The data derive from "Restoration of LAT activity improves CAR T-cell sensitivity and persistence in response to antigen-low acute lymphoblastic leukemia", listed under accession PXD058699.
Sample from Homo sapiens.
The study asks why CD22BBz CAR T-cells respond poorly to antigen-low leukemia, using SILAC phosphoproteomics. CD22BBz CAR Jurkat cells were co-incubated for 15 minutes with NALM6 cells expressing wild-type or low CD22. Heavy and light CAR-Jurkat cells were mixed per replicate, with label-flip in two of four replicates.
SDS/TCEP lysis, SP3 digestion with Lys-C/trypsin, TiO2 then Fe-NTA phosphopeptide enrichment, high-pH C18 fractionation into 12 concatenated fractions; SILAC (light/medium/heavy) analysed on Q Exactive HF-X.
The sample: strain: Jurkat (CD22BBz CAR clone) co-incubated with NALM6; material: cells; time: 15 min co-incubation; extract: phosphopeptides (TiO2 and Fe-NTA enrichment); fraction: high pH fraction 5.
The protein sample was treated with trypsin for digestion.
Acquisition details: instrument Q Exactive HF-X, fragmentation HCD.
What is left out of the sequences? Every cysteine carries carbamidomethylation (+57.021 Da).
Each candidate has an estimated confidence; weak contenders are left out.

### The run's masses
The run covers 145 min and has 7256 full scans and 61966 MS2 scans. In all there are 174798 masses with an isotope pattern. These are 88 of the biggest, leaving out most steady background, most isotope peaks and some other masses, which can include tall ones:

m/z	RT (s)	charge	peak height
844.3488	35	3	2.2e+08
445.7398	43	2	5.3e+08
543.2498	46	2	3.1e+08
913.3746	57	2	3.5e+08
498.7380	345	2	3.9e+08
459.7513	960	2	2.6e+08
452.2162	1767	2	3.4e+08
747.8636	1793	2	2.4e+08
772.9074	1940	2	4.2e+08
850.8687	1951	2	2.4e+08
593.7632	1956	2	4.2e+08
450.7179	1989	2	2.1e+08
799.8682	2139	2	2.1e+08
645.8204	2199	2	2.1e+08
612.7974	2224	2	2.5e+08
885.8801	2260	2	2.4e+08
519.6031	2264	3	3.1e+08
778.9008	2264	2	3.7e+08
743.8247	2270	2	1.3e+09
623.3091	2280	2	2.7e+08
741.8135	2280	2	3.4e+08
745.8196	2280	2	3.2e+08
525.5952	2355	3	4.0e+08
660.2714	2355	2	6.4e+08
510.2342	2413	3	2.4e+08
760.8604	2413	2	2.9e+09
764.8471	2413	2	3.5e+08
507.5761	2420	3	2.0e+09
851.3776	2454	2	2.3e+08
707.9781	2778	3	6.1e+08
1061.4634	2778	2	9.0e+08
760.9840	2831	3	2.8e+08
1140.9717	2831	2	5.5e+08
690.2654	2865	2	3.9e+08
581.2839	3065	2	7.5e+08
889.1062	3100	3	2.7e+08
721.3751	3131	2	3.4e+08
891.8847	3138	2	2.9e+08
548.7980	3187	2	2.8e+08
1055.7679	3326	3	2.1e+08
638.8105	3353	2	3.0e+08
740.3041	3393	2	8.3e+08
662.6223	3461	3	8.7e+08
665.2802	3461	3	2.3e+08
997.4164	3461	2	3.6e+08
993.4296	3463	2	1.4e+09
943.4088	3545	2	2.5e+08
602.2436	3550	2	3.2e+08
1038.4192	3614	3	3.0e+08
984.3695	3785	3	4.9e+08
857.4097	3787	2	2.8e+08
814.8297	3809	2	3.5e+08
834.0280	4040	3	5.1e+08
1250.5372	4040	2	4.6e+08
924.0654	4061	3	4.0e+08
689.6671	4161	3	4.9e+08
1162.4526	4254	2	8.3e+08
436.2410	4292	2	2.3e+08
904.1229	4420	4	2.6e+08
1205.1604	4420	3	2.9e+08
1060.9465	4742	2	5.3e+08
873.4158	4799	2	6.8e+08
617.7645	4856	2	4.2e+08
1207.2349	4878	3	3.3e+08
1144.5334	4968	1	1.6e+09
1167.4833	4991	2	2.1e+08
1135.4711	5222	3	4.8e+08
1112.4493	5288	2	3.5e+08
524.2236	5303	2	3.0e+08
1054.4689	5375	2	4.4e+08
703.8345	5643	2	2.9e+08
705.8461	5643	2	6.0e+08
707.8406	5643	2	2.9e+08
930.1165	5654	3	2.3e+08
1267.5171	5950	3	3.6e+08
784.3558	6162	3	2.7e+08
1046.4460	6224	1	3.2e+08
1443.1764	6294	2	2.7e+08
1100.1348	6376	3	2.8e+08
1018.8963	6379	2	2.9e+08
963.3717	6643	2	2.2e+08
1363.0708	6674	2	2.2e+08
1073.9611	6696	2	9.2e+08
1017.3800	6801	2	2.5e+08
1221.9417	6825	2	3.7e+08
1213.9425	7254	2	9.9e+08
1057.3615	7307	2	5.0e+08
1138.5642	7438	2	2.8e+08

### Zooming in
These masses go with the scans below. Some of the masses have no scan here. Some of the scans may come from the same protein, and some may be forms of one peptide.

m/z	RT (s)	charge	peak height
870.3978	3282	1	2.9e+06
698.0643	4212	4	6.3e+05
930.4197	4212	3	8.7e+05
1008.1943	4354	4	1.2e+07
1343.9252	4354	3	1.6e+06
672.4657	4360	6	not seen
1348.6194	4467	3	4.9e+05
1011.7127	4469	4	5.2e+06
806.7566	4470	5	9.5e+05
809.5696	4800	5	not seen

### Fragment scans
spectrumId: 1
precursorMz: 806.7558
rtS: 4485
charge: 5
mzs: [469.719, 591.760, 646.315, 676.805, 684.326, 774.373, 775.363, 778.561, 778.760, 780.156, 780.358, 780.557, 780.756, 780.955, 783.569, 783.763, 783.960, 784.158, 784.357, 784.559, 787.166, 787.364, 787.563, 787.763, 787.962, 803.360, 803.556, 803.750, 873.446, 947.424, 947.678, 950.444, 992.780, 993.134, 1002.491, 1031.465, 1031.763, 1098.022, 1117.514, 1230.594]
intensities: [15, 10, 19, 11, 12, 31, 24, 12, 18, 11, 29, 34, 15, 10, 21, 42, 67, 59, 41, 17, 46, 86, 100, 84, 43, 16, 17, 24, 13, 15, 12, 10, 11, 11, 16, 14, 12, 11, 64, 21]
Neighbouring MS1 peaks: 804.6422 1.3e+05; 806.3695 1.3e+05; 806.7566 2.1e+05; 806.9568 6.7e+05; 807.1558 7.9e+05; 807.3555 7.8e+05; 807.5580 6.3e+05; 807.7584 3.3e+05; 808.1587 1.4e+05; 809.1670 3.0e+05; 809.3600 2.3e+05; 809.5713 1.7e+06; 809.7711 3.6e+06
Top hit: KELNSNHDGADETS[Phospho]EKEQQEAIEHIDEVQNEIDR (0.45) / KELNSNHDGADET[Phospho]SEKEQQEAIEHIDEVQNEIDR (0.20) / KELNS[Phospho]NHDGADETSEKEQQEAIEHIDEVQNEIDR (0.20)
Source protein: Isoform 2 of Protein SET (SET, Q01105-2)
Peak labels, taking the likeliest candidate:
646.315  y5
774.373  y6
873.446  y7
1002.491  y8
1117.514  y9
1230.594  y10
684.326  y11^2
1098.022  y18^2
1031.465  y26^3
469.719  b8^2
787.166  prec-H3PO4^5
803.360  prec-NH3^5
787.364  prec-H3PO4^5 13C
787.563  prec-H3PO4^5 13C2
787.763  prec-H3PO4^5 13C3
803.556  prec-NH3^5 13C
803.750  prec-NH3^5 13C2

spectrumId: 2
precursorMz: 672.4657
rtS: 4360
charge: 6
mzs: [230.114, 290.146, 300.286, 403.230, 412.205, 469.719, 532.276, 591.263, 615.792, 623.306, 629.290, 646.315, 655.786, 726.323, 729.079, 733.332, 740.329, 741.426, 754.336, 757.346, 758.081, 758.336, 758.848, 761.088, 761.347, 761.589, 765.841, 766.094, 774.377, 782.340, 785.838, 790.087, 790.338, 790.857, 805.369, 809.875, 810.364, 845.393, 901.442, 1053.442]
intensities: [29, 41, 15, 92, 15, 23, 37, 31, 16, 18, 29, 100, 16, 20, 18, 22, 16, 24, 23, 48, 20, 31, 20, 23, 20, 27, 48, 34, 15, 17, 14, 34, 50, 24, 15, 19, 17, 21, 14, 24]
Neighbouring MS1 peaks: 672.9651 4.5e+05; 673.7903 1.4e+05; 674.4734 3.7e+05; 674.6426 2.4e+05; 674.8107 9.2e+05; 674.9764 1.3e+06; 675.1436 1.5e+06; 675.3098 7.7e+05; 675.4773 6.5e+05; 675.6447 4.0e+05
Top hit: KELNSNHDGADETS[Phospho]EKEQQEAIEHIDEVQNEIDR (0.60) / KELNSNHDGADET[Phospho]SEKEQQEAIEHIDEVQNEIDR (0.25)
Source protein: Isoform 2 of Protein SET (SET, Q01105-2)
Peak labels, taking the likeliest candidate:
290.146  y2
403.230  y3
532.276  y4
646.315  y5
774.377  y6
615.792  y10^2
412.205  b7^2
469.719  b8^2
591.263  b11^2
655.786  b12^2
629.290  y5-NH3
757.346  y6-NH3
740.329  y12-NH3^2

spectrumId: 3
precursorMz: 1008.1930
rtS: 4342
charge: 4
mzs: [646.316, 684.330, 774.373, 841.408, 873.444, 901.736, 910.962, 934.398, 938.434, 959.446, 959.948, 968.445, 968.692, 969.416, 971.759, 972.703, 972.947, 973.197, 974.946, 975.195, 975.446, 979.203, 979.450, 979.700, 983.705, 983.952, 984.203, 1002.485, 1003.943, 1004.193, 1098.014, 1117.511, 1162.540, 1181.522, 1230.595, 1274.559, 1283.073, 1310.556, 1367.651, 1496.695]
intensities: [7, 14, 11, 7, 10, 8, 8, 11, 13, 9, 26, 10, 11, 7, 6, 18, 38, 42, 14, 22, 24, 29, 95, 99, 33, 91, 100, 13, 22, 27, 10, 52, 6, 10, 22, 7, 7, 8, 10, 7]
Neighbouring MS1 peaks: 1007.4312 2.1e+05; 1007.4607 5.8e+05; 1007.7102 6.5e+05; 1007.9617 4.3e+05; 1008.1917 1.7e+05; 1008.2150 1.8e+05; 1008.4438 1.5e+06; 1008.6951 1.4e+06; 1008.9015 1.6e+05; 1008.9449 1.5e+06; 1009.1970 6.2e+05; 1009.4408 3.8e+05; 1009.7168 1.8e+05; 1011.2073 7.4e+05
Top hit: KELNSNHDGADETS[Phospho]EKEQQEAIEHIDEVQNEIDR (0.60) / KELNSNHDGADET[Phospho]SEKEQQEAIEHIDEVQNEIDR (0.30)
Source protein: Isoform 2 of Protein SET (SET, Q01105-2)
Peak labels, taking the likeliest candidate:
646.316  y5
774.373  y6
873.444  y7
1002.485  y8
1117.511  y9
1230.595  y10
1367.651  y11
684.330  y11^2
1496.695  y12
1098.014  y18^2
938.434  b8
1181.522  b11
1310.556  b12
971.759  b25^3
1283.073  b23-H3PO4^2
983.705  prec-H3PO4^4
1003.943  prec-NH3^4
983.952  prec-H3PO4^4 13C
984.203  prec-H3PO4^4 13C2
1004.193  prec-NH3^4 13C

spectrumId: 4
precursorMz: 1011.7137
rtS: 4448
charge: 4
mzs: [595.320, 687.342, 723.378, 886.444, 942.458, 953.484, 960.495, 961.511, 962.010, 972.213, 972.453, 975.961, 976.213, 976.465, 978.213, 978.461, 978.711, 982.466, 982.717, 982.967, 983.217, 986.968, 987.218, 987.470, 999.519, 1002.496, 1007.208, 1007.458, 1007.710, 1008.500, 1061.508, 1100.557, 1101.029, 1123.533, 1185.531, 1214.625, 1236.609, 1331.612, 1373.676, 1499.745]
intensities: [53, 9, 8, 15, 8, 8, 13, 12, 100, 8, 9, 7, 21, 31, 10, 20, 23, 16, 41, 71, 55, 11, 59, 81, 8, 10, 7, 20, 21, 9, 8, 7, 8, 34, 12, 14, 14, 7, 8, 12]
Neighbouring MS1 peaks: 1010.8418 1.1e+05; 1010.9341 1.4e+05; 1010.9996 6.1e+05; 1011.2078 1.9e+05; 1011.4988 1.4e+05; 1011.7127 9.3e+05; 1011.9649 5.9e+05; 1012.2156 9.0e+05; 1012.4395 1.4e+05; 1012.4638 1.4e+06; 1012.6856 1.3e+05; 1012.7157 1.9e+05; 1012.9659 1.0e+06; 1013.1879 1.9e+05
Top hit: K[Label:2H(4)]ELNSNHDGADETS[Phospho]EK[Label:2H(4)]EQQEAIEHIDEVQNEIDR[Label:13C(6)] (0.40) / K[Label:2H(4)]ELNSNHDGADET[Phospho]SEK[Label:2H(4)]EQQEAIEHIDEVQNEIDR[Label:13C(6)] (0.20)
Source protein: Isoform 2 of Protein SET (SET, Q01105-2), if the peptide is right
Peak labels, taking the likeliest candidate:
1008.500  y8
1123.533  y9
1236.609  y10
1373.676  y11
687.342  y11^2
1101.029  y18^2
942.458  b8
1185.531  b11
982.466  b9-NH3
987.218  prec-H3PO4^4
1007.208  prec-H2O^4
1007.458  prec-NH3^4
987.470  prec-H3PO4^4 13C
1007.710  prec-NH3^4 13C

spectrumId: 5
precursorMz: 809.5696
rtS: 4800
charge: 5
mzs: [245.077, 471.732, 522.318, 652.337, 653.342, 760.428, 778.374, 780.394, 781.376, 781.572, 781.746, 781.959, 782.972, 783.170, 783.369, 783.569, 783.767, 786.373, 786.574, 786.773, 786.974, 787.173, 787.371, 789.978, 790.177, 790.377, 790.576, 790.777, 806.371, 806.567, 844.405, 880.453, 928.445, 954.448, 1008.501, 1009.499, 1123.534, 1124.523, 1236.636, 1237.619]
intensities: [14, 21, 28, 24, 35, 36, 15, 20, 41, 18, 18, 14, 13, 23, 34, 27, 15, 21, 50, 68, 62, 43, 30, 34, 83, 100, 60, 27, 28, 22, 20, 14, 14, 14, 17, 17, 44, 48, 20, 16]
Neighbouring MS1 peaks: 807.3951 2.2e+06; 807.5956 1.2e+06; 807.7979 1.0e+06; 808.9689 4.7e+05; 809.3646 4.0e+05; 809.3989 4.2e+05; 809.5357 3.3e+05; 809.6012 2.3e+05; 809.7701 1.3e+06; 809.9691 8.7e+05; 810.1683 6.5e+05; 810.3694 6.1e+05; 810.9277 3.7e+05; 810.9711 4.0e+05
Top hit: K[Label:2H(4)]ELNSNHDGADETS[Phospho]EK[Label:2H(4)]EQQEAIEHIDEVQNEIDR[Label:13C(6)] (0.30) / K[Label:2H(4)]ELNSNHDGADET[Phospho]SEK[Label:2H(4)]EQQEAIEHIDEVQNEIDR[Label:13C(6)] (0.15) / K[Label:2H(4)]ELNS[Phospho]NHDGADETSEK[Label:2H(4)]EQQEAIEHIDEVQNEIDR[Label:13C(6)] (0.15)
Source protein: Isoform 2 of Protein SET (SET, Q01105-2), if the peptide is right
Peak labels, taking the likeliest candidate:
652.337  y5
780.394  y6
1008.501  y8
1123.534  y9
471.732  b8^2
789.978  prec-H3PO4^5
790.177  prec-H3PO4^5 13C
790.377  prec-H3PO4^5 13C2
790.576  prec-H3PO4^5 13C3
1009.499  y8 13C

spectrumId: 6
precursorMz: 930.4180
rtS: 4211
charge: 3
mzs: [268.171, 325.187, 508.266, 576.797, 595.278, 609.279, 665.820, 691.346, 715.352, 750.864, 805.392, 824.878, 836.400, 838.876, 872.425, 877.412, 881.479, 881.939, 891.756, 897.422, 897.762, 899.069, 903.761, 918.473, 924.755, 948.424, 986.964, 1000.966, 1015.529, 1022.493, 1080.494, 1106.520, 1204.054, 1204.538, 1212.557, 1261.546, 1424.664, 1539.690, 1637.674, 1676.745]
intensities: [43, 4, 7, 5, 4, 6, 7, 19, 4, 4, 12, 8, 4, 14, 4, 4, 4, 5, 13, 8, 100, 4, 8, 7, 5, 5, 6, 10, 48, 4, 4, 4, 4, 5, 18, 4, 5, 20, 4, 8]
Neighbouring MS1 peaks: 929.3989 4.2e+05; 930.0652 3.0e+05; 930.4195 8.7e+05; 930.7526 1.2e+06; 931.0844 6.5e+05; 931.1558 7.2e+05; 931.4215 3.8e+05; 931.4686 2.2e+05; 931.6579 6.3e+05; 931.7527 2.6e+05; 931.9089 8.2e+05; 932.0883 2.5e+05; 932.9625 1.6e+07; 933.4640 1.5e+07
Top hit: ANMGVS[Phospho]R[Label:13C(6)]EDVTFEDHPLNPNPDSR[Label:13C(6)] (0.90)
Source protein: TBC1 domain family member 13 (TBC1D13, Q9NVG8)
Peak labels:
268.171  y2
691.346  y6
805.392  y7
918.473  y8
1015.529  y9
508.266  y9^2
576.797  y10^2
872.425  y15^2
1637.674  b14
1261.546  b22^2
948.424  b9-H3PO4
1424.664  b13-H3PO4
1539.690  b14-H3PO4
1676.745  b15-H3PO4
838.876  b15-H3PO4^2
1000.966  b18-H3PO4^2
1106.520  b20-H3PO4^2
1212.557  b22-H3PO4^2
897.762  prec-H3PO4^3
325.187  int(PLN)

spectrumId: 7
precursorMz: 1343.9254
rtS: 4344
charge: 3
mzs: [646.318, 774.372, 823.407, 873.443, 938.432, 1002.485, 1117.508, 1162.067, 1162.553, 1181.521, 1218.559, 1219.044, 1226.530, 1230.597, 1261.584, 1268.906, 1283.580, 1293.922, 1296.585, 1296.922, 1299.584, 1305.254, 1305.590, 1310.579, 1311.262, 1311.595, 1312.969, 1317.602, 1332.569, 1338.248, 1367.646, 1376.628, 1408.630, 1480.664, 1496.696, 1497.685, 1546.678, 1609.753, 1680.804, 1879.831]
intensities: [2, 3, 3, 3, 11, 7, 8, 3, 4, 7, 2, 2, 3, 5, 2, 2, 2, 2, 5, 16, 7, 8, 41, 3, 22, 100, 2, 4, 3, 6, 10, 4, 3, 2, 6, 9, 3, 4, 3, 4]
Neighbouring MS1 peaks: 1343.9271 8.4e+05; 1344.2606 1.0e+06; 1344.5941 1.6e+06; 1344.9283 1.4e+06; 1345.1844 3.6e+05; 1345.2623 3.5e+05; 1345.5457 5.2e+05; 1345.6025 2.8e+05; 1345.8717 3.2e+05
Top hit: KELNSNHDGADETS[Phospho]EKEQQEAIEHIDEVQNEIDR (0.50) / KELNSNHDGADET[Phospho]SEKEQQEAIEHIDEVQNEIDR (0.40)
Source protein: Isoform 2 of Protein SET (SET, Q01105-2)
Peak labels, taking the likeliest candidate:
646.318  y5
774.372  y6
873.443  y7
1002.485  y8
1117.508  y9
1230.597  y10
1367.646  y11
1496.696  y12
1609.753  y13
1680.804  y14
1162.067  y19^2
1546.678  y26^2
823.407  b7
938.432  b8
1181.521  b11
1310.579  b12
1311.595  y22-H3PO4^2
1497.685  y26-H3PO4^2
1218.559  b22-H3PO4^2
1311.262  prec-H3PO4^3
1338.248  prec-NH3^3

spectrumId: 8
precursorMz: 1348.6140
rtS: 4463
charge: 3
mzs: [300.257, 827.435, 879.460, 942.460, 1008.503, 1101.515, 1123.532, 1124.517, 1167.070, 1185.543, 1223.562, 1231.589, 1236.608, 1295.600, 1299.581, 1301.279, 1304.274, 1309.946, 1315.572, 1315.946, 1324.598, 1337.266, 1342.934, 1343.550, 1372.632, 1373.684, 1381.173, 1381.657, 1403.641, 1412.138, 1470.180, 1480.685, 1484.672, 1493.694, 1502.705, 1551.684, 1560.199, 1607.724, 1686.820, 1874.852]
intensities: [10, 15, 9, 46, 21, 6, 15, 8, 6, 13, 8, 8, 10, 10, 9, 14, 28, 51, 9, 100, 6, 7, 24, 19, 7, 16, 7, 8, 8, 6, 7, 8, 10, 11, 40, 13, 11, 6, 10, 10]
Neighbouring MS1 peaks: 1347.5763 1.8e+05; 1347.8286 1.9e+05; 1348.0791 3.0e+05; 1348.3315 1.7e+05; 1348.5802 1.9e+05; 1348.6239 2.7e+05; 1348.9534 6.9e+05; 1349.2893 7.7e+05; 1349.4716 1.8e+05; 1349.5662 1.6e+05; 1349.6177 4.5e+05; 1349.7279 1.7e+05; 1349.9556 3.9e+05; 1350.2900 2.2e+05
Top hit: K[Label:2H(4)]ELNSNHDGADETS[Phospho]EK[Label:2H(4)]EQQEAIEHIDEVQNEIDR[Label:13C(6)] (0.60) / K[Label:2H(4)]ELNSNHDGADET[Phospho]SEK[Label:2H(4)]EQQEAIEHIDEVQNEIDR[Label:13C(6)] (0.25)
Source protein: Isoform 2 of Protein SET (SET, Q01105-2)
Peak labels, taking the likeliest candidate:
879.460  y7
1008.503  y8
1123.532  y9
1236.608  y10
1373.684  y11
1502.705  y12
1686.820  y14
1167.070  y19^2
1231.589  y20^2
1551.684  y26^2
827.435  b7
942.460  b8
1185.543  b11
1874.852  b32^2
1381.173  y23-H3PO4^2
1560.199  y27-H3PO4^2
1484.672  b14-H3PO4
1315.946  prec-H3PO4^3
1342.934  prec-NH3^3

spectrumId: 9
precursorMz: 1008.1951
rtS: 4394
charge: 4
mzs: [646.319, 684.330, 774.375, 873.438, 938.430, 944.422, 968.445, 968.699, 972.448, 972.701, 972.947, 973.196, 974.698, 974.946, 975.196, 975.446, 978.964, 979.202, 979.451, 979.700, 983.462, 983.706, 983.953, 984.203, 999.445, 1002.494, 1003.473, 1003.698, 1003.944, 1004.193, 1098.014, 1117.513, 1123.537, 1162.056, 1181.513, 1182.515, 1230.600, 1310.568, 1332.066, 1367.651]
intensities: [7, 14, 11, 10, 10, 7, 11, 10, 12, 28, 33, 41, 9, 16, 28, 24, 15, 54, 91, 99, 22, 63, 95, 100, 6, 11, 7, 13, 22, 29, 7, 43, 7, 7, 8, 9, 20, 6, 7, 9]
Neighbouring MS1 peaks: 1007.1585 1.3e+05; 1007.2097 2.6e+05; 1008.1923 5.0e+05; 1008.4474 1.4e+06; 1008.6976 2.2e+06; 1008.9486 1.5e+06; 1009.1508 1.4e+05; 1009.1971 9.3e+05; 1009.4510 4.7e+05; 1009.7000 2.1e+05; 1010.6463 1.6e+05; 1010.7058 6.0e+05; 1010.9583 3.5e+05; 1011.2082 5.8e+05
Top hit: KELNSNHDGADETS[Phospho]EKEQQEAIEHIDEVQNEIDR (0.55) / KELNSNHDGADET[Phospho]SEKEQQEAIEHIDEVQNEIDR (0.30)
Source protein: Isoform 2 of Protein SET (SET, Q01105-2)
Peak labels, taking the likeliest candidate:
646.319  y5
774.375  y6
873.438  y7
1002.494  y8
1117.513  y9
1230.600  y10
1367.651  y11
684.330  y11^2
1098.014  y18^2
1162.056  y19^2
1182.515  y30^3
938.430  b8
1181.513  b11
1310.568  b12
1332.066  b23^2
983.706  prec-H3PO4^4
1003.698  prec-H2O^4
1003.944  prec-NH3^4
983.953  prec-H3PO4^4 13C
984.203  prec-H3PO4^4 13C2
1004.193  prec-NH3^4 13C

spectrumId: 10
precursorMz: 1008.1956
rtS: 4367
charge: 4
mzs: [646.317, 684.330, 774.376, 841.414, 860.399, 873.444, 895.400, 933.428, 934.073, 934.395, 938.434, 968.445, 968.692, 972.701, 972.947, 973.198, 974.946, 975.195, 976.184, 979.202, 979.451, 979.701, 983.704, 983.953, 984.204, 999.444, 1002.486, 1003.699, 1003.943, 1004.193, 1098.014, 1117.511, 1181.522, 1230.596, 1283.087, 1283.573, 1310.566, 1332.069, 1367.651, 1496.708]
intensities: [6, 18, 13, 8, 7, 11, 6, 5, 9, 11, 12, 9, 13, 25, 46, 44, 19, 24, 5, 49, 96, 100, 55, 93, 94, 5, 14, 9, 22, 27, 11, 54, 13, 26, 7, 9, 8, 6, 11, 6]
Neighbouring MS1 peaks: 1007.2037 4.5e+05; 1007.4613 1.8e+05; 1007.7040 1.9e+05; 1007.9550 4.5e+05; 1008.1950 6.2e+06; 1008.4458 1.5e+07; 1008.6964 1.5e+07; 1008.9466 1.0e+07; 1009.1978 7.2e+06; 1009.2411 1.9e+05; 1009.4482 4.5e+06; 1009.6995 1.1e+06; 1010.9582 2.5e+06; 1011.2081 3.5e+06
Top hit: KELNSNHDGADETS[Phospho]EKEQQEAIEHIDEVQNEIDR (0.60) / KELNSNHDGADET[Phospho]SEKEQQEAIEHIDEVQNEIDR (0.30)
Source protein: Isoform 2 of Protein SET (SET, Q01105-2)
Peak labels, taking the likeliest candidate:
646.317  y5
774.376  y6
873.444  y7
1002.486  y8
1117.511  y9
1230.596  y10
1367.651  y11
684.330  y11^2
1496.708  y12
1098.014  y18^2
938.434  b8
1181.522  b11
1310.566  b12
1332.069  b23^2
934.073  b24^3
1283.087  b23-H3PO4^2
983.704  prec-H3PO4^4
1003.699  prec-H2O^4
1003.943  prec-NH3^4
983.953  prec-H3PO4^4 13C
984.204  prec-H3PO4^4 13C2
1004.193  prec-NH3^4 13C

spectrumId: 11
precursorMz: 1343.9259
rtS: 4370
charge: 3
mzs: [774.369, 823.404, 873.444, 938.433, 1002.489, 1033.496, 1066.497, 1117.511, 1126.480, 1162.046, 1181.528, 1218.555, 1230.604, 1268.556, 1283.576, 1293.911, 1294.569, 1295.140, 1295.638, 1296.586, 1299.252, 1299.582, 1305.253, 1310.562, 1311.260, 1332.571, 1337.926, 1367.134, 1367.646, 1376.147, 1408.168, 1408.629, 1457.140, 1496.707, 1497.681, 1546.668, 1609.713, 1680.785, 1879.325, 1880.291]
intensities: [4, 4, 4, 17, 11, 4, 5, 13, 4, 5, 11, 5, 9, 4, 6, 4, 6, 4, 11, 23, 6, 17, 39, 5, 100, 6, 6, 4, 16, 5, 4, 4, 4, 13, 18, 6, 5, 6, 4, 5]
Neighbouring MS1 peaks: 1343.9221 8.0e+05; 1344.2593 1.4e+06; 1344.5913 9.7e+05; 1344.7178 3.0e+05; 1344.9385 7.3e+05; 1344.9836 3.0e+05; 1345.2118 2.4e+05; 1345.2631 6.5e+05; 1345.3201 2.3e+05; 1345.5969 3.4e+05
Top hit: KELNSNHDGADETS[Phospho]EKEQQEAIEHIDEVQNEIDR (0.55) / KELNSNHDGADET[Phospho]SEKEQQEAIEHIDEVQNEIDR (0.35)
Source protein: Isoform 2 of Protein SET (SET, Q01105-2)
Peak labels, taking the likeliest candidate:
774.369  y6
873.444  y7
1002.489  y8
1117.511  y9
1230.604  y10
1367.646  y11
1496.707  y12
1033.496  y17^2
1162.046  y19^2
1546.668  y26^2
823.404  b7
938.433  b8
1066.497  b10
1181.528  b11
1310.562  b12
1457.140  b25^2
1376.147  y23-H3PO4^2
1497.681  y26-H3PO4^2
1126.480  b20-H3PO4^2
1218.555  b22-H3PO4^2
1408.168  b25-H3PO4^2
1879.325  b33-H3PO4^2
1311.260  prec-H3PO4^3
1337.926  prec-H2O^3

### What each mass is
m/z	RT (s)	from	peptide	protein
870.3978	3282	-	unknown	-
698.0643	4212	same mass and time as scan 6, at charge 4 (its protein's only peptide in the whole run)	ANMGVS[Phospho]R[Label:13C(6)]EDVTFEDHPLNPNPDSR[Label:13C(6)]	TBC1D13 (rests on one peptide)
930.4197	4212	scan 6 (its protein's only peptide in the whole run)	ANMGVS[Phospho]R[Label:13C(6)]EDVTFEDHPLNPNPDSR[Label:13C(6)]	TBC1D13 (rests on one peptide)
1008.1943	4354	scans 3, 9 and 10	KELNSNHDGADETS[Phospho]EKEQQEAIEHIDEVQNEIDR (site uncertain)	SET
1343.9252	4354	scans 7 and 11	KELNSNHDGADETS[Phospho]EKEQQEAIEHIDEVQNEIDR (site uncertain)	SET
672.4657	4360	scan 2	KELNSNHDGADETS[Phospho]EKEQQEAIEHIDEVQNEIDR (site uncertain)	SET
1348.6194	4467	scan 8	K[Label:2H(4)]ELNSNHDGADETS[Phospho]EK[Label:2H(4)]EQQEAIEHIDEVQNEIDR[Label:13C(6)] (site uncertain)	SET
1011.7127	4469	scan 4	K[Label:2H(4)]ELNSNHDGADETS[Phospho]EK[Label:2H(4)]EQQEAIEHIDEVQNEIDR[Label:13C(6)] (only a guess)	SET, if the peptide is right
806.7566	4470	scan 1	KELNSNHDGADETS[Phospho]EKEQQEAIEHIDEVQNEIDR (site uncertain)	SET
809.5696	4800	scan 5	K[Label:2H(4)]ELNSNHDGADETS[Phospho]EK[Label:2H(4)]EQQEAIEHIDEVQNEIDR[Label:13C(6)] (only a guess)	SET, if the peptide is right